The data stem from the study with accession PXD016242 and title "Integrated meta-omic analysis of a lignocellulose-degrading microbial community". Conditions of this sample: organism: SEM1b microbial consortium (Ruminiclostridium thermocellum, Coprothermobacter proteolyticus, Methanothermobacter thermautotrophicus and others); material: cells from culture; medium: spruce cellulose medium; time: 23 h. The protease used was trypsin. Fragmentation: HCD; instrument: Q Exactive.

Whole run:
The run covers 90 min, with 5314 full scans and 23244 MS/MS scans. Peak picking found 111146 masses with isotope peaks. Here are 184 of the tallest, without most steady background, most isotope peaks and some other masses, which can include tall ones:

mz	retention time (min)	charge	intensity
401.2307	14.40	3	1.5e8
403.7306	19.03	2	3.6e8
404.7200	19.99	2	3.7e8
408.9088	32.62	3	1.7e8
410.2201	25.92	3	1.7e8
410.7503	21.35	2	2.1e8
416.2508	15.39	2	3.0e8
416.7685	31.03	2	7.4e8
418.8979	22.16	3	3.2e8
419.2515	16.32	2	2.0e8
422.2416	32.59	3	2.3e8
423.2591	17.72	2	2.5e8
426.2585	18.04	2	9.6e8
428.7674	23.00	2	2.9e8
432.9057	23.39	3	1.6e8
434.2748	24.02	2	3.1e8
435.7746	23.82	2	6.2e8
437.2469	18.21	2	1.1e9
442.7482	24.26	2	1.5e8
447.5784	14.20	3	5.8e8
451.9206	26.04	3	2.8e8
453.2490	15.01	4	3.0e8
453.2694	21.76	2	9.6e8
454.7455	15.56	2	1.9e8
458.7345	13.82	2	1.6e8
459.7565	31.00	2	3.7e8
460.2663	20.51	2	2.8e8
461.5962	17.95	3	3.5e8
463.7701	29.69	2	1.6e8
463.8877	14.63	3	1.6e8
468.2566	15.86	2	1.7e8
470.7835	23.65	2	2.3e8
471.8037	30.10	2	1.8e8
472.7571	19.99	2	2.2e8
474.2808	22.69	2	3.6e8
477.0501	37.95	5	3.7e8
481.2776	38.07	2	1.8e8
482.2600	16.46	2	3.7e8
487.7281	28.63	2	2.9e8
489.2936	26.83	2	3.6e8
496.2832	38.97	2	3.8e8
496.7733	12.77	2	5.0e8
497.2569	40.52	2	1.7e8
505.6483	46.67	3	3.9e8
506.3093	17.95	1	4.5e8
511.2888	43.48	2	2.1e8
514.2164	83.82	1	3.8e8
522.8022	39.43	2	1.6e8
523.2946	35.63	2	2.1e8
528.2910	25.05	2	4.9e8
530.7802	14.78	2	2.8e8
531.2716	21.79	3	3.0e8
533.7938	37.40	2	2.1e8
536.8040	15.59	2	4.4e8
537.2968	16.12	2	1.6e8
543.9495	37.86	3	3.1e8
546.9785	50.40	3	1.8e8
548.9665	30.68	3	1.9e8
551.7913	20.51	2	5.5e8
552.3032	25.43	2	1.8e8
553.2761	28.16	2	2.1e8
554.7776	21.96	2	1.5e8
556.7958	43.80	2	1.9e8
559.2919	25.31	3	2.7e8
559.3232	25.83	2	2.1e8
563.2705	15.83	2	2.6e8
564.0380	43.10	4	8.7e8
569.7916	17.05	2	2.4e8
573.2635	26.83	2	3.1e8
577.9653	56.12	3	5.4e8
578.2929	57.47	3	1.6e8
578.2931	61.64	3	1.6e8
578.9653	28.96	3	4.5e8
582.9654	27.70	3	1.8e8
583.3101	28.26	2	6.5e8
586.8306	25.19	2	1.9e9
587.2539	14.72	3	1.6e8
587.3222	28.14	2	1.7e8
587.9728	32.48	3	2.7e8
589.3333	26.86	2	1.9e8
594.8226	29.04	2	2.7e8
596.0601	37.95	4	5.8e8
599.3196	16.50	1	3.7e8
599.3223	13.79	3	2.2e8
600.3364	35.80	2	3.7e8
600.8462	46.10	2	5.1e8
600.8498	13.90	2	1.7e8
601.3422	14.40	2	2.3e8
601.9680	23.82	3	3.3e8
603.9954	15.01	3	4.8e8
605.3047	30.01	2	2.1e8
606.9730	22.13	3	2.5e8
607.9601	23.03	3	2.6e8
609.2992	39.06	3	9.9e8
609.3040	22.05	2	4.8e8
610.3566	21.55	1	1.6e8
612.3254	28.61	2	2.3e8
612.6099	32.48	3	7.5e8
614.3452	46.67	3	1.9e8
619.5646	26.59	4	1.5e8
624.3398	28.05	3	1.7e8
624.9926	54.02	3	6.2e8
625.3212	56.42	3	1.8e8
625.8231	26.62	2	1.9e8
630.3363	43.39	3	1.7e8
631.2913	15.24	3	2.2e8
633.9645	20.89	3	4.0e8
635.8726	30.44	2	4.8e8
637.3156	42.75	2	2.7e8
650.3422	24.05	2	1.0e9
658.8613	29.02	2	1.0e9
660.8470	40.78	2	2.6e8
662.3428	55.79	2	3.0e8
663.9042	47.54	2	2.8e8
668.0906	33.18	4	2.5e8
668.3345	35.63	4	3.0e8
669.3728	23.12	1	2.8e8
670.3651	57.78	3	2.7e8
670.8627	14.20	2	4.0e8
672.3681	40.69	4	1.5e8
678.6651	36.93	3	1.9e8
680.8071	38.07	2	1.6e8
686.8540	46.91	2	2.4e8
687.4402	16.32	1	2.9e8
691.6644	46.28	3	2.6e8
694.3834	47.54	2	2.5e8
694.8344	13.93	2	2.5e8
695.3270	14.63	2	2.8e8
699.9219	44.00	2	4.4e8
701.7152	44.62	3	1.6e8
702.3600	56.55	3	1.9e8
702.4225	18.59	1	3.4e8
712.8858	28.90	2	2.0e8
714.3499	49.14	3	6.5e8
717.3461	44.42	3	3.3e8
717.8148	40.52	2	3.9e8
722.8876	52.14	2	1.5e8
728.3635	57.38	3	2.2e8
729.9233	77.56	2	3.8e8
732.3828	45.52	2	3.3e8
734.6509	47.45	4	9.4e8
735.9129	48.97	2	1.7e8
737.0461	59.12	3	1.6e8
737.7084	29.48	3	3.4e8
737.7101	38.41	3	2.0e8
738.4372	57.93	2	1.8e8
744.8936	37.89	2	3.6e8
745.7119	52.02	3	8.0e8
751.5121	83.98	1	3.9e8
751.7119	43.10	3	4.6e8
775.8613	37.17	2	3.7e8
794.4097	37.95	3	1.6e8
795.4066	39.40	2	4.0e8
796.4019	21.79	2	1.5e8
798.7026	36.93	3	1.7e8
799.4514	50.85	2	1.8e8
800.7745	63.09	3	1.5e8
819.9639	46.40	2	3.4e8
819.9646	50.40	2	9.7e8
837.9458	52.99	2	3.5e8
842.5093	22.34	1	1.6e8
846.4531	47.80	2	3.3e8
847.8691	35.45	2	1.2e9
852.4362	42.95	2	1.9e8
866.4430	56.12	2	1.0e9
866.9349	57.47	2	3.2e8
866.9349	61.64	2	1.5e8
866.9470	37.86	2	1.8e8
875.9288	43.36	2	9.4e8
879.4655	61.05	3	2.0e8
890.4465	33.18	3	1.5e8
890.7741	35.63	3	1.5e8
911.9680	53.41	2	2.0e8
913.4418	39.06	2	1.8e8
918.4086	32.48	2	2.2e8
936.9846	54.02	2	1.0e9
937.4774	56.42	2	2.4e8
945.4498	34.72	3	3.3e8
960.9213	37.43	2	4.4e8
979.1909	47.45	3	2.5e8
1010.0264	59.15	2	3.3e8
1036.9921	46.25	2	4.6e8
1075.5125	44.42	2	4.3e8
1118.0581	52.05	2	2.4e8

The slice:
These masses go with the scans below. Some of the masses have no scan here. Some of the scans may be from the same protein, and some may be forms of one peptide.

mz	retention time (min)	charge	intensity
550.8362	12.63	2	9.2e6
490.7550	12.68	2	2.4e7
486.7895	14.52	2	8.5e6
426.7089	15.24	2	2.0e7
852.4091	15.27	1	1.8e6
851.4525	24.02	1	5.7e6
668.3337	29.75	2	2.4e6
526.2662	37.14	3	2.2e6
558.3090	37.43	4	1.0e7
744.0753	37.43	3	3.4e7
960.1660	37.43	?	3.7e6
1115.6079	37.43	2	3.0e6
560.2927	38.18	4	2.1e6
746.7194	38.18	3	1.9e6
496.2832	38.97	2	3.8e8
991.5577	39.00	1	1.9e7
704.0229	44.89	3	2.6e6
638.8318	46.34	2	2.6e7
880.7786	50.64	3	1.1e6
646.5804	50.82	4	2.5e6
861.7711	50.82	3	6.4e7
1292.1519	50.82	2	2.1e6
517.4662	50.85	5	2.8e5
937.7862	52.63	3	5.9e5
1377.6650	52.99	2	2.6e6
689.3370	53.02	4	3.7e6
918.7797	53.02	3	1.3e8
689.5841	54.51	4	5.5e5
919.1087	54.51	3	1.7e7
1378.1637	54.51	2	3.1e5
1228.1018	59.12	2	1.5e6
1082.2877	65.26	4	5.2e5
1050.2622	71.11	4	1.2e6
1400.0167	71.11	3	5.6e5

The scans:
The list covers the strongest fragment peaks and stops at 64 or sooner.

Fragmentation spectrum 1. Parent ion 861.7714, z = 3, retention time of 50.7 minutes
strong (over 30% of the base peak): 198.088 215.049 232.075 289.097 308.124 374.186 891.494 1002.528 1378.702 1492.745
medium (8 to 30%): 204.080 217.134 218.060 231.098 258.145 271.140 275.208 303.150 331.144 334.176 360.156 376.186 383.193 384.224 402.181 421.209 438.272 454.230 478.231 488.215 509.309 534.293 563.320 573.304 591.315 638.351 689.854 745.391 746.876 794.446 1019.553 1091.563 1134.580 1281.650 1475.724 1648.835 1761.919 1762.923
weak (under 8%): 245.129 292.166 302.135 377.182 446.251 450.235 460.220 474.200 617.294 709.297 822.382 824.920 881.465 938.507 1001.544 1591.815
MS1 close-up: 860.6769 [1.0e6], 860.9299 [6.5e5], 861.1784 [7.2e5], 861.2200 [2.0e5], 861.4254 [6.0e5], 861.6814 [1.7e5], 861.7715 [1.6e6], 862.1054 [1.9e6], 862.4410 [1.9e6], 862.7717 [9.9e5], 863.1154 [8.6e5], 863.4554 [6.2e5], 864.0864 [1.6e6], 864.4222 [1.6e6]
First choice: AC(+57.02)GISGYLLGVNPFDQPGVEAYKK 0.99
Peak identities:
a2: 204.080
PF-28 internal: 217.134
C(+57.02)G internal: 218.060
b2: 232.075
PF internal: 245.129
GIS internal: 258.145
GVN internal: 271.140
y2: 275.208
b3: 289.097
YK internal: 292.166
SGY internal: 308.124
C(+57.02)GI internal: 331.144
GYL internal: 334.176
PFD internal: 360.156
a4: 374.186
PGVE internal: 383.193
LGVN internal: 384.224
b4: 402.181
ISGY internal: 421.209
y3: 438.272
y8^2: 446.251
PGVEA internal: 454.230
NPFD internal: 474.200
PFDQ internal: 488.215
y4: 509.309
PGVEAY internal: 617.294
y5: 638.351
y12^2: 689.854
b7: 709.297
y13^2: 746.876
y7: 794.446
b8: 822.382
y15^2: 824.920
y16^2: 881.465
y8: 891.494
y9-18: 1001.544
y9-17: 1002.528
y9: 1019.553
b11: 1091.563
y10: 1134.580
y11: 1281.650
y12: 1378.702
y13-17: 1475.724
y13: 1492.745
y14: 1591.815
y15: 1648.835
y16: 1761.919
y16 isotope: 1762.923

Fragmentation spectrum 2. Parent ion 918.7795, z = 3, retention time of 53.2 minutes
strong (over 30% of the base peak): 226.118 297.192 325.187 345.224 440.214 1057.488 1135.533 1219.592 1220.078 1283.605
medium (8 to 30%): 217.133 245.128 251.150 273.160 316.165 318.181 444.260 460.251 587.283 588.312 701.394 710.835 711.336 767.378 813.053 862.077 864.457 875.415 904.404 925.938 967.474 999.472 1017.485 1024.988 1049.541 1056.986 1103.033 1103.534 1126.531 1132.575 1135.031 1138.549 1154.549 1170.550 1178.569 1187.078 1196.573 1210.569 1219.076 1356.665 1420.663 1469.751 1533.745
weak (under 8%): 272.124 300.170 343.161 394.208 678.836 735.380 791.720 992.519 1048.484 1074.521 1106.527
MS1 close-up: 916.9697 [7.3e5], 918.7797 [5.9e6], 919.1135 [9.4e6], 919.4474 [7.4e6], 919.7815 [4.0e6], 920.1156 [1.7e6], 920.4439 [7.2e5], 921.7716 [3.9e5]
First choice: GIFPAGVDFTTDLHSM(+15.99)GQYIQDGLR 0.99
Peak identities:
FP-28 internal: 217.133
PAG internal: 226.118
FP internal: 245.128
LH internal: 251.150
GVD internal: 272.124
b3-18: 300.170
FPA internal: 316.165
b3: 318.181
PAGV internal: 325.187
AGVD internal: 343.161
y3: 345.224
PAGVD internal: 440.214
y4: 460.251
PAGVDF internal: 587.283
y5: 588.312
y12-64^2: 678.836
y6: 701.394
y12^2: 710.835
y12^2 isotope: 711.336
y13-64^2: 735.380
y13^2: 767.378
y22^3: 813.053
y23^3: 862.077
y7: 864.457
y15^2: 875.415
y16^2: 925.938
y17-64^2: 967.474
y8: 992.519
y17^2: 999.472
y18-64^2: 1024.988
y9: 1049.541
y18^2: 1056.986
y18^2 isotope: 1057.488
y19-64^2: 1074.521
y20-64^2: 1103.033
y20-64^2 isotope: 1103.534
y19^2: 1106.527
y10-64: 1132.575
y20^2: 1135.031
y20^2 isotope: 1135.533
y21-64^2: 1138.549
y21^2: 1170.550
y10-18: 1178.569
y22-64^2: 1187.078
y10: 1196.573
y22-17^2: 1210.569
y22^2: 1219.076
y11: 1283.605
y12-64: 1356.665
y12: 1420.663
y13-64: 1469.751
y13: 1533.745

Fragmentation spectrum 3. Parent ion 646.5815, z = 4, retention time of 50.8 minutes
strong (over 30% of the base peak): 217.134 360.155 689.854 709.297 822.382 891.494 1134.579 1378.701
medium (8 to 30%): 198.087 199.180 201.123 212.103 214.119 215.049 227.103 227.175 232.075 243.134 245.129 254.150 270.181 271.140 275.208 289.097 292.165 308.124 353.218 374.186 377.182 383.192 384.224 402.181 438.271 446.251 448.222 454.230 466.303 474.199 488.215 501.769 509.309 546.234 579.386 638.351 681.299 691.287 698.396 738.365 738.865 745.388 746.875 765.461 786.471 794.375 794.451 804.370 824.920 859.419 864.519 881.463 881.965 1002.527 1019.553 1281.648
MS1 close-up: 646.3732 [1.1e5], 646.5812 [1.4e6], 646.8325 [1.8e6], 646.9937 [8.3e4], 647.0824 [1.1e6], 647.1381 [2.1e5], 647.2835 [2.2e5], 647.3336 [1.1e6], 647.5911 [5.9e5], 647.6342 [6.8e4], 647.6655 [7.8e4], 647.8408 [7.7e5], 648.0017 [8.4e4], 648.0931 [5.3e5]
The same neutral mass as scan 1, in a different charge state and at about the same time. Recurring here: scan 1's y9, y10, y11, y12, y12^2, y13^2, y15^2 and y16^2.
First choice: AC(+57.02)GISGYLLGVNPFDQPGVEAYKK 0.99
Peak identities:
LL-28 internal: 199.180
IS internal: 201.123
NP internal: 212.103
VN internal: 214.119
PF-28 internal: 217.134
LL internal: 227.175
b2: 232.075
PF internal: 245.129
PGV internal: 254.150
LGV internal: 270.181
GVN internal: 271.140
y2: 275.208
b3: 289.097
YK internal: 292.165
SGY internal: 308.124
PFD internal: 360.155
a4: 374.186
PGVE internal: 383.192
LGVN internal: 384.224
b4: 402.181
y3: 438.271
y8^2: 446.251
PGVEA internal: 454.230
NPFD internal: 474.199
PFDQ internal: 488.215
y9-17^2: 501.769
y4: 509.309
b6: 546.234
y5: 638.351
a7: 681.299
y12^2: 689.854
b7-18: 691.287
b7: 709.297
y13-17^2: 738.365
y13-17^2 isotope: 738.865
y13^2: 746.875
b8-18: 804.370
b8: 822.382
y15^2: 824.920
y16^2: 881.463
y16^2 isotope: 881.965
y8: 891.494
y9-17: 1002.527
y9: 1019.553
y10: 1134.579
y11: 1281.648
y12: 1378.701

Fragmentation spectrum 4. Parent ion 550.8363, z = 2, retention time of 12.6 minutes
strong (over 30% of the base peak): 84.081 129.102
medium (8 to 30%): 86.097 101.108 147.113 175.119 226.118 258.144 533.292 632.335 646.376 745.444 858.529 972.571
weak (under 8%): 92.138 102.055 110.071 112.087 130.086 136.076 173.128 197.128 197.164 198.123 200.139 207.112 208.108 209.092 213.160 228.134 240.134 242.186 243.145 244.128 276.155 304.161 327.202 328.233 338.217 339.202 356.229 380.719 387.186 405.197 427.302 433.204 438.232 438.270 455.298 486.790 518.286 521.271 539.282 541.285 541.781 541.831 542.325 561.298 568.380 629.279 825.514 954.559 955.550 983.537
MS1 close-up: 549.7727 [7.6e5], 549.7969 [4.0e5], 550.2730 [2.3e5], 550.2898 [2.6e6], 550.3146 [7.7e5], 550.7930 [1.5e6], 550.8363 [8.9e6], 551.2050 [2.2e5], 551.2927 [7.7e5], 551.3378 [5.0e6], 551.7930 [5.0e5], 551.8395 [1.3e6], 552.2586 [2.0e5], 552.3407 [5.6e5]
First choice: KNIVIKEEK 0.99
Peak identities:
K-17 immonium: 84.081
L/I immonium: 86.097
a1: 101.108
E immonium: 102.055
y1-18: 129.102
y1-17: 130.086
y1: 147.113
b2-17: 226.118
b2: 243.145
y2-18: 258.144
y2: 276.155
NIV internal: 327.202
a3: 328.233
b3-18: 338.217
b3-17: 339.202
b3: 356.229
y3-18: 387.186
y3: 405.197
a4: 427.302
b4-17: 438.270
b4: 455.298
y8^2: 486.790
y4: 533.292
precursor-18^2: 541.831
precursor-17^2: 542.325
b5: 568.380
y5: 646.376
y6: 745.444
b7: 825.514
y7: 858.529
b8: 954.559
y8-17: 955.550
y8: 972.571

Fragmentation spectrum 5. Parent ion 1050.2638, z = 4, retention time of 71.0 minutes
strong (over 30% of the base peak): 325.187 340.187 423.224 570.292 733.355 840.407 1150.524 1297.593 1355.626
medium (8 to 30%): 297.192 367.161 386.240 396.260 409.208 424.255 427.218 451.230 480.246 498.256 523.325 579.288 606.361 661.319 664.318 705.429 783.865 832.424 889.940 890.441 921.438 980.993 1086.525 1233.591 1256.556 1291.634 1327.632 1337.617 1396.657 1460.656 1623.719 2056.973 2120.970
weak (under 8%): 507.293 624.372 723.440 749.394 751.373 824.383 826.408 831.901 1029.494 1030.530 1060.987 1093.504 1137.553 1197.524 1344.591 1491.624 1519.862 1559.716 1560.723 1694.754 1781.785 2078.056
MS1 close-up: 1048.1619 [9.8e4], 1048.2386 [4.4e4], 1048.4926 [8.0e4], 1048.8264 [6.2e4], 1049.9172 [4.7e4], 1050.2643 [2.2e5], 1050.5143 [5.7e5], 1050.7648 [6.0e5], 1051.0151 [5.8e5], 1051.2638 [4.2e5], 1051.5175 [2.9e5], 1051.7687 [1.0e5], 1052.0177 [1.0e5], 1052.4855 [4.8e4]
First choice: AM(+15.99)EGTVLAHTDGGVPNLVVTVPELSAYYFGNM(+15.99)VYFFEK 0.90
Peak identities:
PNL internal: 325.187
PEL internal: 340.187
y3: 423.224
VPNL internal: 424.255
TVPE internal: 427.218
PELSA internal: 498.256
PNLVV internal: 523.325
y4: 570.292
PNLVVT internal: 624.372
PELSAY internal: 661.319
y5: 733.355
b16^2: 783.865
b17-17^2: 831.901
y6: 832.424
b17^2: 840.407
b18^2: 889.940
b18^2 isotope: 890.441
b20-18^2: 980.993
b21-18^2: 1030.530
y17^2: 1060.987
y9-64: 1086.525
y8: 1093.504
y9: 1150.524
y10-64: 1233.591
b13: 1256.556
b14-64: 1291.634
y10: 1297.593
a14: 1327.632
b14-18: 1337.617
b14: 1355.626
y11-64: 1396.657
y11: 1460.656
y12-64: 1559.716
y12-64 isotope: 1560.723
y12: 1623.719
y13: 1694.754
y14: 1781.785
y17-64: 2056.973
b21: 2078.056
y17: 2120.970

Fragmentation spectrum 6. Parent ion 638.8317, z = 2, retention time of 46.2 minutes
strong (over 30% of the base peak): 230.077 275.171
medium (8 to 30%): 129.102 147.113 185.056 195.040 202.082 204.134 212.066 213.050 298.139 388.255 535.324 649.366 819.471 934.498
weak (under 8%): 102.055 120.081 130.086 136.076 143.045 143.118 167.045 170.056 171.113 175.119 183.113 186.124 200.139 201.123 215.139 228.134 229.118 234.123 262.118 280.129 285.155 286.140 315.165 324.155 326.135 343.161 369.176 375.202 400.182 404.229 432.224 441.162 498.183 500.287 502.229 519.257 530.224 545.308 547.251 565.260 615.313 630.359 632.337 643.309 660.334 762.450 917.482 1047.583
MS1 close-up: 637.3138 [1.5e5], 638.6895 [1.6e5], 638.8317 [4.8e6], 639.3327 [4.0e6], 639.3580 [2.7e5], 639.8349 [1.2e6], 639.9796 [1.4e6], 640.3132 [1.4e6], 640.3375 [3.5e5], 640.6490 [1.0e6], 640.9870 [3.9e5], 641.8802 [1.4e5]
First choice: DNLDGLNFIAGK 0.99
Peak identities:
F immonium: 120.081
y1-18: 129.102
y1-17: 130.086
GL-28 internal: 143.118
y1: 147.113
GL internal: 171.113
y2-18: 186.124
NL-28 internal: 200.139
LD-28 internal: 201.123
a2: 202.082
y2: 204.134
b2-18: 212.066
b2-17: 213.050
NL internal: 228.134
LD internal: 229.118
b2: 230.077
NF-28 internal: 234.123
NF internal: 262.118
y3: 275.171
GLN internal: 285.155
LDG internal: 286.140
a3: 315.165
b3-17: 326.135
b3: 343.161
LNF internal: 375.202
y4: 388.255
NLDG internal: 400.182
GLNF internal: 432.224
b4-17: 441.162
b5-17: 498.183
y5: 535.324
y6-17: 632.337
y6: 649.366
y7: 762.450
y8: 819.471
y9: 934.498
y10: 1047.583

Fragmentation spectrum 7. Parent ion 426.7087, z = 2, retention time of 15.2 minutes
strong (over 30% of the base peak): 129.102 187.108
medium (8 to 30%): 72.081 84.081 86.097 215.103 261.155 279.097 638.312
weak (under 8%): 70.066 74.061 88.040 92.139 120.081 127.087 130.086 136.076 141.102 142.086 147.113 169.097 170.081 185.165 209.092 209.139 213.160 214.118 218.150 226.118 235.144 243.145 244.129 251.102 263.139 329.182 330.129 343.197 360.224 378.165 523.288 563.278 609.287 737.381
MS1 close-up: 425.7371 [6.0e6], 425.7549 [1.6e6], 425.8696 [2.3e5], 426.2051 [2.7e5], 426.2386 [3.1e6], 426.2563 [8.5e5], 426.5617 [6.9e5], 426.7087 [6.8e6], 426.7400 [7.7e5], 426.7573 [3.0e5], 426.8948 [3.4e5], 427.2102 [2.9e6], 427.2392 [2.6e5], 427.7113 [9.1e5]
First choice: DVDYVNK 0.99
Peak identities:
V immonium: 72.081
K-17 immonium: 84.081
a1: 88.040
y1-18: 129.102
y1-17: 130.086
Y immonium: 136.076
y1: 147.113
a2: 187.108
VN internal: 214.118
b2: 215.103
YV-28 internal: 235.144
y2-18: 243.145
y2-17: 244.129
DY-28 internal: 251.102
y2: 261.155
YV internal: 263.139
DY internal: 279.097
b3: 330.129
y3-17: 343.197
y3: 360.224
VDY internal: 378.165
y4: 523.288
y5: 638.312
y6: 737.381

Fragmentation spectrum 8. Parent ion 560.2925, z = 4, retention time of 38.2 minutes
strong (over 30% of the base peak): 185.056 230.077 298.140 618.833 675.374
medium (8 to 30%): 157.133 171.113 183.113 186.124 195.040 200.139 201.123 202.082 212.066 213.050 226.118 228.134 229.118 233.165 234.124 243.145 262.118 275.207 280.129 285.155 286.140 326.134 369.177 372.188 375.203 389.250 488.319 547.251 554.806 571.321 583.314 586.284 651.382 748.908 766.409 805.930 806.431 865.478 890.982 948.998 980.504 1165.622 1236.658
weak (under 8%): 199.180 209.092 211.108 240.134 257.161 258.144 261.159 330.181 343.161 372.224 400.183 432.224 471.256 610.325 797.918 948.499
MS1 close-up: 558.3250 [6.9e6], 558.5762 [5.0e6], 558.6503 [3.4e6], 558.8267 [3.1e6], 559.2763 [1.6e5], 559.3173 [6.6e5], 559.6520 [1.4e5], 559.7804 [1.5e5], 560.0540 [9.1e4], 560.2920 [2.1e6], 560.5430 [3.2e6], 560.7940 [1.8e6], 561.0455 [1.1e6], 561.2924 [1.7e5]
Against scan 6, this peptide measures about 961.49 Da heavier. The peaks in common include scan 6's b2 and b3. Moved by the same mass: scan 6's y2 to 1165.622 (y10 here), y3 to 1236.658 (y11 here).
First choice: DNLDGLNFIAGKDVDYVNKK 0.99
Peak identities:
GL internal: 171.113
GK internal: 186.124
NL-28 internal: 200.139
LD-28 internal: 201.123
a2: 202.082
b2-18: 212.066
b2-17: 213.050
NL internal: 228.134
LD internal: 229.118
b2: 230.077
FI-28 internal: 233.165
NF-28 internal: 234.124
NK internal: 243.145
AGK internal: 257.161
FI internal: 261.159
NF internal: 262.118
y2: 275.207
GLN internal: 285.155
LDG internal: 286.140
b3-17: 326.134
b3: 343.161
AGKD internal: 372.188
y3-17: 372.224
LNF internal: 375.203
y3: 389.250
NLDG internal: 400.183
GLNF internal: 432.224
y4: 488.319
y9^2: 554.806
y10^2: 583.314
y11-17^2: 610.325
y11^2: 618.833
y5: 651.382
y12^2: 675.374
y13^2: 748.908
y6: 766.409
y14^2: 805.930
y14^2 isotope: 806.431
y7: 865.478
y16^2: 890.982
y17^2: 948.499
y17^2 isotope: 948.998
y8: 980.504
y10: 1165.622
y11: 1236.658

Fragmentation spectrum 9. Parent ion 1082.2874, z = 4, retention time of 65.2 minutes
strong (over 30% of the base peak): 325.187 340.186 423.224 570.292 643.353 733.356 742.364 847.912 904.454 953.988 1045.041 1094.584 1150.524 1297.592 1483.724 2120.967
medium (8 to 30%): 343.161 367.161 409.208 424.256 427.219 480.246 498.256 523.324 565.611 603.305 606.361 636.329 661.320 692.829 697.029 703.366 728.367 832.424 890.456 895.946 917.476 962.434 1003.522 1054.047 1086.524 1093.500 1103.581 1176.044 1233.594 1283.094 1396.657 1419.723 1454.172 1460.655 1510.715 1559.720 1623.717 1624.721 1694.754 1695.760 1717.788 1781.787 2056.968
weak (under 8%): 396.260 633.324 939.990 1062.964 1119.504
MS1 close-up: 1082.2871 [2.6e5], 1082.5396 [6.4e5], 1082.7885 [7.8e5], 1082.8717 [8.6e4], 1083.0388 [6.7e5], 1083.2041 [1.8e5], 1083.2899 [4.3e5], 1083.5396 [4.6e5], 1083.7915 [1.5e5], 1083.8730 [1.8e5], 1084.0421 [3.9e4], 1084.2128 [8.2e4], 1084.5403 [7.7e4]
Against scan 5, the neutral mass is about 128.09 Da heavier. Shared peaks include that scan's y8, y9, y10, y11, y12, y13, y14 and y17. Moved by the same mass, divided by the ion's charge: that scan's b14 to 1483.724 (b15 here), b16^2 to 847.912 (b17^2 here), b17^2 to 904.454 (b18^2 here), b18^2 to 953.988 (b19^2 here).
First choice: KAM(+15.99)EGTVLAHTDGGVPNLVVTVPELSAYYFGNM(+15.99)VYFFEK 0.99
Peak identities:
PNL internal: 325.187
PEL internal: 340.186
y3: 423.224
VPNL internal: 424.256
TVPE internal: 427.219
PELSA internal: 498.256
PNLVV internal: 523.324
b17^3: 565.611
y4: 570.292
b18^3: 603.305
b19^3: 636.329
PELSAY internal: 661.320
b14^2: 692.829
b7: 733.356
b15^2: 742.364
y6: 832.424
b17^2: 847.912
b18-17^2: 895.946
b18^2: 904.454
b9: 917.476
b19^2: 953.988
y7-17: 962.434
b20^2: 1003.522
b21-18^2: 1045.041
b21^2: 1054.047
y9-64: 1086.524
y8: 1093.500
b22-18^2: 1094.584
b22^2: 1103.581
y9: 1150.524
y10-64: 1233.594
y10: 1297.592
y11-64: 1396.657
b15-64: 1419.723
y11: 1460.655
b15: 1483.724
y12-64: 1559.720
y12: 1623.717
y12 isotope: 1624.721
y13: 1694.754
y13 isotope: 1695.760
y14-64: 1717.788
y14: 1781.787
y17-64: 2056.968
y17: 2120.967

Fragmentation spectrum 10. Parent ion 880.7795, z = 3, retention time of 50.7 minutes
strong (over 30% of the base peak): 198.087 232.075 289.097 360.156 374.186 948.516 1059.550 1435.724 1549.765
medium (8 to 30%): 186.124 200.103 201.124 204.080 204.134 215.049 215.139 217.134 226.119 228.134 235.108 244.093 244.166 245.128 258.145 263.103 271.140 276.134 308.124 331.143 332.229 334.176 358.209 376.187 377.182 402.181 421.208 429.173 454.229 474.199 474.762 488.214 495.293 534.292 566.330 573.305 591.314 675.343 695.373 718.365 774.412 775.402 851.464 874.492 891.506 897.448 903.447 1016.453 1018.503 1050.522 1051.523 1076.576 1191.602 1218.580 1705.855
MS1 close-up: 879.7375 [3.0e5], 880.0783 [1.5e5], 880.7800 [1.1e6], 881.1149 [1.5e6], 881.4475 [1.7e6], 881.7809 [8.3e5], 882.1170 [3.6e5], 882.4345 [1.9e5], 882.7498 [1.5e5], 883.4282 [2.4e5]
Relative to scan 3, this peptide measures about 57.02 Da heavier. Shared peaks include that scan's b2, b3 and b4. Moved by the same mass: scan 3's y2 to 332.229, y3 to 495.293, y4 to 566.330, y5 to 695.373, y8 to 948.516.
First choice: AC(+57.02)GISGYLLGVNPFDQPGVEAYKK(+57.02) 0.65; alternatively AC(+57.02)GISGYLLGVNPFDQPGVEAYK(+57.02)K 0.05
The doubt is over which residue is modified.
Peak identities for the leading candidate:
y1-18: 186.124
IS internal: 201.124
a2: 204.080
y1: 204.134
PF-28 internal: 217.134
QP internal: 226.119
b2: 232.075
AY internal: 235.108
DQ internal: 244.093
PF internal: 245.128
GIS internal: 258.145
FD internal: 263.103
GVN internal: 271.140
b3: 289.097
SGY internal: 308.124
C(+57.02)GI internal: 331.143
y2: 332.229
GYL internal: 334.176
PFD internal: 360.156
a4: 374.186
b4: 402.181
ISGY internal: 421.208
PGVEA internal: 454.229
NPFD internal: 474.199
y8^2: 474.762
PFDQ internal: 488.214
y3: 495.293
y4: 566.330
y5: 695.373
y12^2: 718.365
y7: 851.464
y8: 948.516
y9-17: 1059.550
y9: 1076.576
y10: 1191.602
y12: 1435.724
y13: 1549.765
y15: 1705.855

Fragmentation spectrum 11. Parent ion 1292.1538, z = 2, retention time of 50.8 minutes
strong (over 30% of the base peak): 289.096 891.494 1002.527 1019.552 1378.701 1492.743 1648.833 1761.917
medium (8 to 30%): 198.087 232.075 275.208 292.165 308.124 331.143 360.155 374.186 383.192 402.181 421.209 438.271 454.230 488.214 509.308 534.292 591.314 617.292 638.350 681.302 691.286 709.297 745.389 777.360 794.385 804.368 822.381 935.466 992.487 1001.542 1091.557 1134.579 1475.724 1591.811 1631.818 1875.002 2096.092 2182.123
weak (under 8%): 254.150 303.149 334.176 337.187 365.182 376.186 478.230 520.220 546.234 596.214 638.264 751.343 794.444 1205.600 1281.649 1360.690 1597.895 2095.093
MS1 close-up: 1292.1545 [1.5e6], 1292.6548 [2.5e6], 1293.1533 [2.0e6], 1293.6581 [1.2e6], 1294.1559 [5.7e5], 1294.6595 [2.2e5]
Same neutral mass as scan 1, in a different charge state and at about the same time. Shared peaks include that scan's y9, y10, y11, y12, y13, y14, y15 and y16.
First choice: AC(+57.02)GISGYLLGVNPFDQPGVEAYKK 0.99
Peak identities:
b2: 232.075
PGV internal: 254.150
y2: 275.208
b3: 289.096
YK internal: 292.165
SGY internal: 308.124
C(+57.02)GI internal: 331.143
GYL internal: 334.176
PFD internal: 360.155
a4: 374.186
PGVE internal: 383.192
b4: 402.181
ISGY internal: 421.209
y3: 438.271
PGVEA internal: 454.230
PFDQ internal: 488.214
y4: 509.308
b6: 546.234
PGVEAY internal: 617.292
y5: 638.350
a7: 681.302
b7-18: 691.286
b7: 709.297
a8: 794.385
y7: 794.444
b8-18: 804.368
b8: 822.381
y8: 891.494
b9: 935.466
b10: 992.487
y9-18: 1001.542
y9-17: 1002.527
y9: 1019.552
b11: 1091.557
y10: 1134.579
b12: 1205.600
y11: 1281.649
y12-18: 1360.690
y12: 1378.701
y13-17: 1475.724
y13: 1492.743
y14: 1591.811
y15-17: 1631.818
y15: 1648.833
y16: 1761.917
y17: 1875.002
y19: 2095.093
y19 isotope: 2096.092
y20: 2182.123

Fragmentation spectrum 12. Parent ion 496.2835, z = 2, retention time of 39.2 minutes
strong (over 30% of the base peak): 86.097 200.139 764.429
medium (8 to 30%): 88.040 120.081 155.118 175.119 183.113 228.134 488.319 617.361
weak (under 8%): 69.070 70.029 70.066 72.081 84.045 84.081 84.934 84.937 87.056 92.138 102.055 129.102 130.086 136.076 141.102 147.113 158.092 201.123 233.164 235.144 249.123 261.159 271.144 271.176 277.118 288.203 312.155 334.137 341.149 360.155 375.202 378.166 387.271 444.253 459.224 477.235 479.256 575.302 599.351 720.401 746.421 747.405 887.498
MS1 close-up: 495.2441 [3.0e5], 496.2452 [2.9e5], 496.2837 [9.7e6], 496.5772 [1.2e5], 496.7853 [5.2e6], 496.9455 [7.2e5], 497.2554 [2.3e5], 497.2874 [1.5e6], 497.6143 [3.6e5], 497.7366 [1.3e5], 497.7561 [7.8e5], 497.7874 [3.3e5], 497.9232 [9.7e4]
First choice: NIFETVIR 0.99
Peak identities:
V immonium: 72.081
E-18 immonium: 84.045
L/I immonium: 86.097
a1: 87.056
E immonium: 102.055
F immonium: 120.081
y1-17: 158.092
y1: 175.119
TV-18 internal: 183.113
a2: 200.139
TV internal: 201.123
b2: 228.134
IF-28 internal: 233.164
FE-28 internal: 249.123
IF internal: 261.159
y2-17: 271.176
FE internal: 277.118
y2: 288.203
FET-18 internal: 360.155
b3: 375.202
FET internal: 378.166
y3: 387.271
FETV internal: 477.235
y4: 488.319
y5-18: 599.351
y5: 617.361
y6-18: 746.421
y6-17: 747.405
y6: 764.429

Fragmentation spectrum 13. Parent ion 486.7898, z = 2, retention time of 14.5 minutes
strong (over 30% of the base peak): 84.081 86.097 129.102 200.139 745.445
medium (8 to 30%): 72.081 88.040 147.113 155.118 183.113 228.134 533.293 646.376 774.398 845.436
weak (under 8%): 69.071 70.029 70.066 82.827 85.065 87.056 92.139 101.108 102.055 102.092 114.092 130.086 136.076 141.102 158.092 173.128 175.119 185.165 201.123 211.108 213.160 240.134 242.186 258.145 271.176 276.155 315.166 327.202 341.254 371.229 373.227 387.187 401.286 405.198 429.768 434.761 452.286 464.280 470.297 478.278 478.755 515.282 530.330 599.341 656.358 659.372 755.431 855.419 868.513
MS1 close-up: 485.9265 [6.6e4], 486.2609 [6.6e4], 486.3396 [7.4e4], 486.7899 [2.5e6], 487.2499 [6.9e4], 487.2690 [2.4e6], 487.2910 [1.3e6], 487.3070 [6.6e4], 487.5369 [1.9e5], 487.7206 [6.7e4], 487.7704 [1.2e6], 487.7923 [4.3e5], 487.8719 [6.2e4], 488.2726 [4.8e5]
Relative to scan 4, this peptide measures about 128.09 Da lighter. Shared peaks include that scan's y1, y2, y3, y4, y5 and y6. Moved by the same mass: scan 4's b3 to 228.134 (b2 here), b4 to 327.202 (b3 here).
First choice: NIVIKEEK 0.99
Peak identities:
V immonium: 72.081
K-17 immonium: 84.081
L/I immonium: 86.097
a1: 87.056
K immonium: 101.108
E immonium: 102.055
y1-18: 129.102
y1-17: 130.086
y1: 147.113
IV-28 internal: 185.165
a2: 200.139
b2-17: 211.108
IV internal: 213.160
b2: 228.134
IK internal: 242.186
y2-18: 258.145
y2: 276.155
b3: 327.202
VIK internal: 341.254
IKE internal: 371.229
y6^2: 373.227
y3-18: 387.187
y3: 405.198
y7^2: 429.768
VIKE internal: 470.297
precursor-17^2: 478.278
y4-18: 515.282
y4: 533.293
y5: 646.376
y6: 745.445

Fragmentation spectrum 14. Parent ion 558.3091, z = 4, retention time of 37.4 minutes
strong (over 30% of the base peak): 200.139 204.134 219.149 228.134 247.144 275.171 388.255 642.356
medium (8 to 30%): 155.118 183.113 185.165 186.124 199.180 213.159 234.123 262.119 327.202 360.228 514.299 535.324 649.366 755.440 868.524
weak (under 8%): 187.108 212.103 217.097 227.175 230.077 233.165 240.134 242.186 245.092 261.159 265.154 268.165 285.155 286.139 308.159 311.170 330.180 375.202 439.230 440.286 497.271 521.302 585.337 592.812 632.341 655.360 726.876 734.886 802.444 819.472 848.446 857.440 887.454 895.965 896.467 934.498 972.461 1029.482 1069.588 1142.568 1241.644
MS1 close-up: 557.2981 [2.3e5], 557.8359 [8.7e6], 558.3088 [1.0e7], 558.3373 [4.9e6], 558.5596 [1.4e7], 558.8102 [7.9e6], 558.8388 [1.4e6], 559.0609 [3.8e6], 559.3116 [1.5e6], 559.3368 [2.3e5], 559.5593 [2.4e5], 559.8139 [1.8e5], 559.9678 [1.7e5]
Against scan 6, the neutral mass is about 953.56 Da heavier. Recurring here: that scan's y2, y3, y4, y5, y6, y8 and y9.
First choice: NIVIKEEKDNLDGLNFIAGK 0.99
Peak identities:
IV-28 internal: 185.165
y2-18: 186.124
y2-17: 187.108
a2: 200.139
y2: 204.134
IV internal: 213.159
b2: 228.134
DN internal: 230.077
FI-28 internal: 233.165
NF-28 internal: 234.123
IK internal: 242.186
FI internal: 261.159
NF internal: 262.119
y5^2: 268.165
y3: 275.171
GLN internal: 285.155
LDG internal: 286.139
b3: 327.202
LNF internal: 375.202
y4: 388.255
b4: 440.286
y5: 535.324
y6-17: 632.341
y6: 649.366
b13^2: 734.886
y8-17: 802.444
y8: 819.472
b15^2: 848.446
y16-17^2: 887.454
y16^2: 895.965
y16^2 isotope: 896.467
y9: 934.498
b9: 1069.588
Further peaks fit a co-eluting peptide: FVIIGAPNVGK [z=2] - b2 247.144, b3 360.228, y5 514.299, y6 585.337, y7 642.356, y8 755.440, y9 868.524

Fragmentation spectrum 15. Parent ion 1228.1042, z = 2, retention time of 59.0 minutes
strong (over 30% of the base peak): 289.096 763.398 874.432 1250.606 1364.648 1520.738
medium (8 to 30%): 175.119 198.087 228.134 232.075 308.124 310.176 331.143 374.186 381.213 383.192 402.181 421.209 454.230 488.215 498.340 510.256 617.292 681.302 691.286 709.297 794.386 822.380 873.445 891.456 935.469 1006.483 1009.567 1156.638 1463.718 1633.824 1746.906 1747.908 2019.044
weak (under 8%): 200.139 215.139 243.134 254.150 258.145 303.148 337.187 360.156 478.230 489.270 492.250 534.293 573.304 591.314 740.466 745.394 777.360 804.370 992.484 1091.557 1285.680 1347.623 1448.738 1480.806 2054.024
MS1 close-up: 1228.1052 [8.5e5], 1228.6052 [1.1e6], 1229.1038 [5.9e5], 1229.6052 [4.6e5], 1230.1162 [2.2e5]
Compared with scan 1, the neutral mass is about 128.10 Da lighter. The peaks in common include scan 1's b2, b3, b4, b7, b8 and b11. Shifted by that mass: that scan's y3 to 310.176 (y2 here), y4 to 381.213 (y3 here), y5 to 510.256 (y4 here), y8 to 763.398 (y7 here), y9 to 891.456 (y8 here).
First choice: AC(+57.02)GISGYLLGVNPFDQPGVEAYK 0.99
Peak identities:
b2: 232.075
PGV internal: 254.150
GIS internal: 258.145
b3: 289.096
SGY internal: 308.124
y2: 310.176
C(+57.02)GI internal: 331.143
PFD internal: 360.156
a4: 374.186
y3: 381.213
PGVE internal: 383.192
b4: 402.181
ISGY internal: 421.209
PGVEA internal: 454.230
PFDQ internal: 488.215
y4-18: 492.250
y4: 510.256
y5-18: 591.314
y11-17^2: 617.292
a7: 681.302
b7-18: 691.286
b7: 709.297
y7-18: 745.394
y7: 763.398
a8: 794.386
b8-18: 804.370
b8: 822.380
y8-18: 873.445
y8-17: 874.432
y8: 891.456
b9: 935.469
b10: 992.484
y9: 1006.483
b11: 1091.557
y11: 1250.606
y12-17: 1347.623
y12: 1364.648
y13: 1463.718
y14: 1520.738
y15: 1633.824
y16: 1746.906
y16 isotope: 1747.908
y19: 2054.024

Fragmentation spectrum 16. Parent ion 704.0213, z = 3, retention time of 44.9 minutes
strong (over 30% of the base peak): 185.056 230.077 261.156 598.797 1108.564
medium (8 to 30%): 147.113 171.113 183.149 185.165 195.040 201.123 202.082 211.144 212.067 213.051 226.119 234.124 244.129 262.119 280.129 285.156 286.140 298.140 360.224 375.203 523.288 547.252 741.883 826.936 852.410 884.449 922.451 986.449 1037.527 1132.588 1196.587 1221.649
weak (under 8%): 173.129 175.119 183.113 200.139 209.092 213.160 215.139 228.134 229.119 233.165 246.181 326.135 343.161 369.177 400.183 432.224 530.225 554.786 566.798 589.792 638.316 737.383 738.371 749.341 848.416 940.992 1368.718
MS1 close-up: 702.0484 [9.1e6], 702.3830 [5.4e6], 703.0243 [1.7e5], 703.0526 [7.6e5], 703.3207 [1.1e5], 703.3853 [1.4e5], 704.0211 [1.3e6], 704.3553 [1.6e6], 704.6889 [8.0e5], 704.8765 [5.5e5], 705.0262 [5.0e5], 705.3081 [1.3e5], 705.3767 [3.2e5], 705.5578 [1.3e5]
Against scan 8, the neutral mass is about 128.10 Da lighter. Recurring here: scan 8's b2 and b3. Moved by the same mass: scan 8's y2 to 147.113 (y1 here), y3 to 261.156 (y2 here), y4 to 360.224 (y3 here), y5 to 523.288 (y4 here), y6 to 638.316 (y5 here).
First choice: DNLDGLNFIAGKDVDYVNK 0.99
Peak identities:
y1: 147.113
GL internal: 171.113
NL-28 internal: 200.139
LD-28 internal: 201.123
a2: 202.082
b2-18: 212.067
b2-17: 213.051
NL internal: 228.134
LD internal: 229.119
b2: 230.077
NF-28 internal: 234.124
y2-17: 244.129
y2: 261.156
NF internal: 262.119
GLN internal: 285.156
LDG internal: 286.140
b3-17: 326.135
b3: 343.161
y3: 360.224
LNF internal: 375.203
NLDG internal: 400.183
GLNF internal: 432.224
y4: 523.288
y10^2: 554.786
y5: 638.316
y6: 737.383
y13^2: 741.883
y15^2: 826.936
y7: 852.410
y16^2: 884.449
y17^2: 940.992
y9: 1037.527
y10: 1108.564
y11: 1221.649
y12: 1368.718

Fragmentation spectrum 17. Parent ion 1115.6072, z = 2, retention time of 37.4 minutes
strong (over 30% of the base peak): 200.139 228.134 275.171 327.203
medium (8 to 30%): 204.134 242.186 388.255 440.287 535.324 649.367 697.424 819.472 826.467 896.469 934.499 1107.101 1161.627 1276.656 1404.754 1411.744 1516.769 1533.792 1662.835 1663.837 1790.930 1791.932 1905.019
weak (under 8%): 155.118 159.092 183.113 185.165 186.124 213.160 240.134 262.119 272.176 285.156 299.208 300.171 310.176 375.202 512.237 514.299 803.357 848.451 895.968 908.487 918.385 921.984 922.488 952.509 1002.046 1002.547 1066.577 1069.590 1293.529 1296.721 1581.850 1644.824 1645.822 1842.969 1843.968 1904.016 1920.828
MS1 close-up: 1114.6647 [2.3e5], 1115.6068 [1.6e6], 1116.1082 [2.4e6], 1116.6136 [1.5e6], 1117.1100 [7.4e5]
Same neutral mass as scan 14, in a different charge state and at about the same time. Recurring here: scan 14's y2, y3, y4, y5, y6, y8, y9 and y16^2.
First choice: NIVIKEEKDNLDGLNFIAGK 0.99
Peak identities:
IV-28 internal: 185.165
y2-18: 186.124
a2: 200.139
y2: 204.134
IV internal: 213.160
b2: 228.134
IK internal: 242.186
NF internal: 262.119
y3: 275.171
GLN internal: 285.156
a3: 299.208
b3-17: 310.176
b3: 327.203
LNF internal: 375.202
y4: 388.255
b4: 440.287
y5: 535.324
y6: 649.367
b6: 697.424
y8: 819.472
b7: 826.467
b15^2: 848.451
y16^2: 895.968
y16^2 isotope: 896.469
b16^2: 921.984
b16^2 isotope: 922.488
y9: 934.499
y17^2: 952.509
y18^2: 1002.046
y18^2 isotope: 1002.547
b9: 1069.590
precursor-17^2: 1107.101
y11: 1161.627
y12: 1276.656
b11: 1296.721
y13: 1404.754
b12: 1411.744
y14-17: 1516.769
y14: 1533.792
b14: 1581.850
y15-18: 1644.824
y15-17: 1645.822
y15: 1662.835
y15 isotope: 1663.837
y16: 1790.930
y16 isotope: 1791.932
b16: 1842.969
b16 isotope: 1843.968
y17: 1904.016
y17 isotope: 1905.019

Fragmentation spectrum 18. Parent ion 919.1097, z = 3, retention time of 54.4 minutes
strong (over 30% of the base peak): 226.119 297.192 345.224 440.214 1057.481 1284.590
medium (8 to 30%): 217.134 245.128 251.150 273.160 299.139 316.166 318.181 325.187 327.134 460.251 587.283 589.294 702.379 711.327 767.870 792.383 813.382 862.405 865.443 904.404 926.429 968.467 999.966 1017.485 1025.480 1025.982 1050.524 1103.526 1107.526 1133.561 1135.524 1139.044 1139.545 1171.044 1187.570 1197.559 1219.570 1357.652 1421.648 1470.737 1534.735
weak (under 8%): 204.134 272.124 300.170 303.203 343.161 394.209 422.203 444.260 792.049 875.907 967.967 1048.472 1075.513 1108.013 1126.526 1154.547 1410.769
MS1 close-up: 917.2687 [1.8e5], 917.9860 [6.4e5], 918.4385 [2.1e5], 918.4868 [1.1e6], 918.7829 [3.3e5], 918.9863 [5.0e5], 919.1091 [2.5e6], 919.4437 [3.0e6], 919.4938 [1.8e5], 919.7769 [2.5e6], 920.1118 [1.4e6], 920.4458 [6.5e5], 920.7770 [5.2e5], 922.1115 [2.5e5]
Compared with scan 2, this peptide measures about 0.99 Da heavier. Recurring here: scan 2's b3, y3 and y4. Shifted by that mass: scan 2's y5 to 589.294, y6 to 702.379, y7 to 865.443, y9 to 1050.524, y10 to 1197.559.
First choice: GIFPAGVDFTTDLHSM(+15.99)GQYIQ(+0.98)DGLR 0.99
Peak identities:
FP-28 internal: 217.134
PAG internal: 226.119
FP internal: 245.128
LH internal: 251.150
GVD internal: 272.124
b3-18: 300.170
FPA internal: 316.166
b3: 318.181
PAGV internal: 325.187
AGVD internal: 343.161
y3: 345.224
PAGVD internal: 440.214
y4: 460.251
PAGVDF internal: 587.283
y5: 589.294
y6: 702.379
y12^2: 711.327
y13^2: 767.870
y22^3: 813.382
y23^3: 862.405
y7: 865.443
y15^2: 875.907
y16^2: 926.429
y17-64^2: 967.967
y17-64^2 isotope: 968.467
y17^2: 999.966
y18-64^2: 1025.480
y18-64^2 isotope: 1025.982
y18-18^2: 1048.472
y9: 1050.524
y18^2: 1057.481
y20-64^2: 1103.526
y20-18^2: 1126.526
y10-64: 1133.561
y20^2: 1135.524
y21-64^2: 1139.044
y21-64^2 isotope: 1139.545
y21^2: 1171.044
y22-64^2: 1187.570
y10: 1197.559
y22^2: 1219.570
y11: 1284.590
y12-64: 1357.652
y12: 1421.648
y13-64: 1470.737
y13: 1534.735

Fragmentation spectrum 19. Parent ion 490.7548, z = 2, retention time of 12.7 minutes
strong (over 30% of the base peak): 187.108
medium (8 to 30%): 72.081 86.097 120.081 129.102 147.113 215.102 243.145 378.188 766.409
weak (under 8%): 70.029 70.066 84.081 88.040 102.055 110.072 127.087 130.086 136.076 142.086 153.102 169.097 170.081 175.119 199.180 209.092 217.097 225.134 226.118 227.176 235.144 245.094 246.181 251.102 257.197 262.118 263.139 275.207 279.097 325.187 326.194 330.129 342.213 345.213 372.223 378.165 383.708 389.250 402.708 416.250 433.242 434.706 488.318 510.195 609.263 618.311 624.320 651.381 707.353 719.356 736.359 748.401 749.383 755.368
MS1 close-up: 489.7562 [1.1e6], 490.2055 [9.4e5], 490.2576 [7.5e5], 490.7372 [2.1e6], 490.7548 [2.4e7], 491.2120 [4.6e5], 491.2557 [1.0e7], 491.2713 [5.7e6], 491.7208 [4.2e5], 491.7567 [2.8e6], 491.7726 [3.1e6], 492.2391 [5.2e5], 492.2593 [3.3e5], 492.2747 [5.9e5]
Against scan 7, this peptide measures about 128.09 Da heavier. Recurring here: that scan's b2, b3 and y1. Shifted by that mass: scan 7's y2 to 389.250 (y3 here), y3 to 488.318 (y4 here), y4 to 651.381 (y5 here), y5 to 766.409 (y6 here).
First choice: DVDYVNKK 0.99
Peak identities:
V immonium: 72.081
K-17 immonium: 84.081
a1: 88.040
y1-18: 129.102
y1-17: 130.086
Y immonium: 136.076
y1: 147.113
a2: 187.108
b2: 215.102
YV-28 internal: 235.144
NK internal: 243.145
DY-28 internal: 251.102
y2-18: 257.197
YV internal: 263.139
y2: 275.207
DY internal: 279.097
y5^2: 326.194
b3: 330.129
VNK internal: 342.213
y3-17: 372.223
VDY internal: 378.165
y6^2: 383.708
y3: 389.250
y7^2: 433.242
y4: 488.318
y5: 651.381
y6-18: 748.401
y6-17: 749.383
y6: 766.409

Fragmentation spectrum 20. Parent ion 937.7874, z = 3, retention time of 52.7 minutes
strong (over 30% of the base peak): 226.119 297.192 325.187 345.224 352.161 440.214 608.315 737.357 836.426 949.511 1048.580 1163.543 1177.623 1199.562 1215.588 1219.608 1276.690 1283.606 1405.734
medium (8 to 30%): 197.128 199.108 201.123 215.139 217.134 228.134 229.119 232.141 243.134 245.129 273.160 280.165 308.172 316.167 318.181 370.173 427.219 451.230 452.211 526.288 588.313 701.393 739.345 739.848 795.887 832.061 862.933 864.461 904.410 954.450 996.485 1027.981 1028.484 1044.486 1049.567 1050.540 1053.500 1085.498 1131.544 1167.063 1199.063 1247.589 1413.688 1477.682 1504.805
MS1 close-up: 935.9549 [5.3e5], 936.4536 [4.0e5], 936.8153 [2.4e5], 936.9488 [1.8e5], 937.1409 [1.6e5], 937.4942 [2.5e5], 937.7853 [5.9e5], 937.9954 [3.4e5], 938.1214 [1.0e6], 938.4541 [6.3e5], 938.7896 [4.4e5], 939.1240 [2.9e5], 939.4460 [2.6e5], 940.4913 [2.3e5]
Compared with scan 2, the neutral mass is about 57.02 Da heavier. Recurring here: scan 2's b3, y3, y5, y6, y7 and y11. Shifted by that mass, divided by the ion's charge: that scan's y12 to 1477.682, y12^2 to 739.345, y13^2 to 795.887, y16^2 to 954.450, y17^2 to 1027.981.
First choice: GIFPAGVDFTTDLH(+57.02)SM(+15.99)GQYIQDGLR 0.90
Peak identities:
PAG internal: 226.119
AGV internal: 228.134
FPA internal: 316.167
b3: 318.181
PAGV internal: 325.187
y3: 345.224
PAGVD internal: 440.214
y5: 588.313
y6: 701.393
y12^2: 739.345
y12^2 isotope: 739.848
y13^2: 795.887
y22^3: 832.061
y7: 864.461
y16^2: 954.450
y17^2: 1027.981
y17^2 isotope: 1028.484
y18-64^2: 1053.500
y18^2: 1085.498
y20-64^2: 1131.544
y20^2: 1163.543
y21-64^2: 1167.063
y21^2: 1199.063
y21^2 isotope: 1199.562
y22-64^2: 1215.588
y11-64: 1219.608
y22^2: 1247.589
y11: 1283.606
y12-64: 1413.688
y12: 1477.682

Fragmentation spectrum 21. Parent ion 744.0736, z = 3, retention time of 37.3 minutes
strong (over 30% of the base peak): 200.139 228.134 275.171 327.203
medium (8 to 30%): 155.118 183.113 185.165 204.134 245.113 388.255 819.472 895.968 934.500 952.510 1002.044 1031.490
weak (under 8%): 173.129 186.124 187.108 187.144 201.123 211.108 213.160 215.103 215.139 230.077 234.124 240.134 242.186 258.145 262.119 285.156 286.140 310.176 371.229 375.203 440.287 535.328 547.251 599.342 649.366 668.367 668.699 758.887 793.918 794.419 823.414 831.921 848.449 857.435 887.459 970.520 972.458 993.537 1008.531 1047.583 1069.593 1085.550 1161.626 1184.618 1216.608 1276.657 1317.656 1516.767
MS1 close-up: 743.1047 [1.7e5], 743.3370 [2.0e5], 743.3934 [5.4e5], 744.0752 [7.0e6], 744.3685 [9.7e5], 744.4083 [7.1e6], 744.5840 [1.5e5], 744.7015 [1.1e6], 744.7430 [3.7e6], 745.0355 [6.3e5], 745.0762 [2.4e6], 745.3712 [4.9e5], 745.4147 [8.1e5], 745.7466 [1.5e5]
Same neutral mass as scan 17, in a different charge state and at about the same time. Shared peaks include that scan's y6, y8, y9, y11, y12, y16^2, y17^2 and y18^2.
First choice: NIVIKEEKDNLDGLNFIAGK 0.99
Peak identities:
IV-28 internal: 185.165
y2-18: 186.124
y2-17: 187.108
a2: 200.139
y2: 204.134
b2-17: 211.108
IV internal: 213.160
b2: 228.134
DN internal: 230.077
NF-28 internal: 234.124
IK internal: 242.186
y3-17: 258.145
NF internal: 262.119
y3: 275.171
GLN internal: 285.156
LDG internal: 286.140
b3-17: 310.176
b3: 327.203
y4-17: 371.229
LNF internal: 375.203
y4: 388.255
b4: 440.287
y5: 535.328
y6: 649.366
y18^3: 668.367
y18^3 isotope: 668.699
y14-17^2: 758.887
y8: 819.472
y15-17^2: 823.414
y15^2: 831.921
b15^2: 848.449
y16-17^2: 887.459
y16^2: 895.968
y9: 934.500
y17^2: 952.510
y18-17^2: 993.537
y18^2: 1002.044
y10: 1047.583
b9: 1069.593
y11: 1161.626
y12: 1276.657
y14-17: 1516.767

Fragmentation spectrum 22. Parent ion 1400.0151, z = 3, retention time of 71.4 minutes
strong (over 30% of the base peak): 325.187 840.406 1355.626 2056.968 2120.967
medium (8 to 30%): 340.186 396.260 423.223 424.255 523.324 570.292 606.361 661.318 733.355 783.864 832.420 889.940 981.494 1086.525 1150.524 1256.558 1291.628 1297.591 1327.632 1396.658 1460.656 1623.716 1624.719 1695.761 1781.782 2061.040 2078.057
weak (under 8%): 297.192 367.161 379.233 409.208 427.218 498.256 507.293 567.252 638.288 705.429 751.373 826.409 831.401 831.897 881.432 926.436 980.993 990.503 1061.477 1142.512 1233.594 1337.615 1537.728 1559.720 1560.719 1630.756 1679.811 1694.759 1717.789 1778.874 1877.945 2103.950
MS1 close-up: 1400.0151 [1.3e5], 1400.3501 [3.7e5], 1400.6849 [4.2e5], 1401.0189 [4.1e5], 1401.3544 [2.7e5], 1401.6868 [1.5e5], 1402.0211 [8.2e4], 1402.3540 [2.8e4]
Same neutral mass as scan 5, at another charge and at about the same time. Recurring here: that scan's y6, y9, y10, y11, y12, y13, y14 and y17.
First choice: AM(+15.99)EGTVLAHTDGGVPNLVVTVPELSAYYFGNM(+15.99)VYFFEK 0.99
Peak identities:
PNL internal: 325.187
PEL internal: 340.186
y3: 423.223
VPNL internal: 424.255
TVPE internal: 427.218
PELSA internal: 498.256
PNLVV internal: 523.324
y9-17^2: 567.252
y4: 570.292
PELSAY internal: 661.318
y5: 733.355
b16^2: 783.864
b17-18^2: 831.401
b17-17^2: 831.897
y6: 832.420
b17^2: 840.406
b18-17^2: 881.432
b18^2: 889.940
b9: 926.436
b20-18^2: 980.993
b20-17^2: 981.494
y9-64: 1086.525
b11: 1142.512
y9: 1150.524
y10-64: 1233.594
b13: 1256.558
b14-64: 1291.628
y10: 1297.591
a14: 1327.632
b14-18: 1337.615
b14: 1355.626
y11-64: 1396.658
y11: 1460.656
y12-64: 1559.720
y12-64 isotope: 1560.719
y12: 1623.716
y12 isotope: 1624.719
y13-64: 1630.756
b17: 1679.811
y13: 1694.759
y13 isotope: 1695.761
y14-64: 1717.789
b18: 1778.874
y14: 1781.782
b19: 1877.945
y17-64: 2056.968
b21-17: 2061.040
b21: 2078.057
y17-17: 2103.950
y17: 2120.967

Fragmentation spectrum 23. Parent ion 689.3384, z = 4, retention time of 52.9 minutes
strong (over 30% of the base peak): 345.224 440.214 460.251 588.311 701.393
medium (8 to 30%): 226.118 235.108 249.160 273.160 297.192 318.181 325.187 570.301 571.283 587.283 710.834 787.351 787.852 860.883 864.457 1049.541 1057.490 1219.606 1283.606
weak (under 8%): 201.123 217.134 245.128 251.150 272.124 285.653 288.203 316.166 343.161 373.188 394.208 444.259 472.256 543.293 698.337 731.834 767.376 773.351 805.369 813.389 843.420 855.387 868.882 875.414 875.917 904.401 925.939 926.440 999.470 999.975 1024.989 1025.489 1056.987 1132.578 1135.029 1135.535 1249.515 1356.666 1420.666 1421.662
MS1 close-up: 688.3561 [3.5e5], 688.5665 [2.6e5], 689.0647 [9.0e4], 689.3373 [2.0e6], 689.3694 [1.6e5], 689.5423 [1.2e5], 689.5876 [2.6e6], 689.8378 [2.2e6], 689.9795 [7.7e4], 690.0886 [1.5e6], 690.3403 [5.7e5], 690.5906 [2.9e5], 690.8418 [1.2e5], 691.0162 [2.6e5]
The same neutral mass as scan 2, in a different charge state and at about the same time. Recurring here: scan 2's y12, y12^2, y13^2, y15^2, y16^2, y17^2, y18^2 and y20^2.
First choice: GIFPAGVDFTTDLHSM(+15.99)GQYIQDGLR 0.99
Peak identities:
FP-28 internal: 217.134
PAG internal: 226.118
FP internal: 245.128
LH internal: 251.150
GVD internal: 272.124
y5-18^2: 285.653
y2: 288.203
FPA internal: 316.166
b3: 318.181
PAGV internal: 325.187
AGVD internal: 343.161
y3: 345.224
FPAG internal: 373.188
PAGVD internal: 440.214
y4: 460.251
b6: 543.293
y5-18: 570.301
y5-17: 571.283
PAGVDF internal: 587.283
y5: 588.311
y6: 701.393
y12^2: 710.834
y13^2: 767.376
y15-64^2: 843.420
y7: 864.457
y15^2: 875.414
y15^2 isotope: 875.917
y16^2: 925.939
y16^2 isotope: 926.440
y17^2: 999.470
y17^2 isotope: 999.975
y18-64^2: 1024.989
y18-64^2 isotope: 1025.489
y9: 1049.541
y18^2: 1056.987
y18^2 isotope: 1057.490
y10-64: 1132.578
y20^2: 1135.029
y20^2 isotope: 1135.535
y11-64: 1219.606
y11: 1283.606
y12-64: 1356.666
y12: 1420.666
y12 isotope: 1421.662

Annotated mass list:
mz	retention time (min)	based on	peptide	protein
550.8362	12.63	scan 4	KNIVIKEEK	pgi
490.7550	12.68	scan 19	DVDYVNKK	pgi
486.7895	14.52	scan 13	NIVIKEEK	pgi
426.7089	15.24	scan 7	DVDYVNK	pgi
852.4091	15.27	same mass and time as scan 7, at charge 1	DVDYVNK	pgi
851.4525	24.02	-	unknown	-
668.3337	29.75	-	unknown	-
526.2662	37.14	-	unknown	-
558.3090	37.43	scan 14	NIVIKEEKDNLDGLNFIAGK	pgi
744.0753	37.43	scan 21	NIVIKEEKDNLDGLNFIAGK	pgi
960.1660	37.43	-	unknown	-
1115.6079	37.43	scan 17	NIVIKEEKDNLDGLNFIAGK	pgi
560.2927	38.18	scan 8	DNLDGLNFIAGKDVDYVNKK	pgi
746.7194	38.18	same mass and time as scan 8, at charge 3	DNLDGLNFIAGKDVDYVNKK	pgi
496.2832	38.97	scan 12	NIFETVIR	pgi
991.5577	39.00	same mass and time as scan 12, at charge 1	NIFETVIR	pgi
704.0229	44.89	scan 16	DNLDGLNFIAGKDVDYVNK	pgi
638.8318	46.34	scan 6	DNLDGLNFIAGK	pgi
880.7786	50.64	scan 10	AC(+57.02)GISGYLLGVNPFDQPGVEAYKK(+57.02) (uncertain)	pgi, if the peptide is right
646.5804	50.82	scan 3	AC(+57.02)GISGYLLGVNPFDQPGVEAYKK	pgi
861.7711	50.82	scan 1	AC(+57.02)GISGYLLGVNPFDQPGVEAYKK	pgi
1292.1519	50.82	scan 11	AC(+57.02)GISGYLLGVNPFDQPGVEAYKK	pgi
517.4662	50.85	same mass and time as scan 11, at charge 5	AC(+57.02)GISGYLLGVNPFDQPGVEAYKK	pgi
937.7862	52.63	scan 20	GIFPAGVDFTTDLH(+57.02)SM(+15.99)GQYIQDGLR	pgi
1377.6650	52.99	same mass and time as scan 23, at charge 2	GIFPAGVDFTTDLHSM(+15.99)GQYIQDGLR	pgi
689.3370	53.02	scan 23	GIFPAGVDFTTDLHSM(+15.99)GQYIQDGLR	pgi
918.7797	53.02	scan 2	GIFPAGVDFTTDLHSM(+15.99)GQYIQDGLR	pgi
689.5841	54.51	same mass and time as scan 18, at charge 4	GIFPAGVDFTTDLHSM(+15.99)GQYIQ(+0.98)DGLR	pgi
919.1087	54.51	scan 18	GIFPAGVDFTTDLHSM(+15.99)GQYIQ(+0.98)DGLR	pgi
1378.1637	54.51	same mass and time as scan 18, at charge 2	GIFPAGVDFTTDLHSM(+15.99)GQYIQ(+0.98)DGLR	pgi
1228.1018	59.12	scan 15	AC(+57.02)GISGYLLGVNPFDQPGVEAYK	pgi
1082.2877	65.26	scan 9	KAM(+15.99)EGTVLAHTDGGVPNLVVTVPELSAYYFGNM(+15.99)VYFFEK	pgi
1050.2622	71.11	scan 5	AM(+15.99)EGTVLAHTDGGVPNLVVTVPELSAYYFGNM(+15.99)VYFFEK	pgi
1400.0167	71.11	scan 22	AM(+15.99)EGTVLAHTDGGVPNLVVTVPELSAYYFGNM(+15.99)VYFFEK	pgi

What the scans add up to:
- Scans 1, 2, 3, 4, 5, 6, 7, 8, 9, 11, 12, 13, 14, 15, 16, 17, 18, 19, 20, 21, 22 and 23: 14 peptides of Glucose-6-phosphate isomerase (pgi, A3DBX9, Acetivibrio thermocellus). These scans cover residues 298-330 and 336-426 of its 448 residues. Scan 10 may belong here too.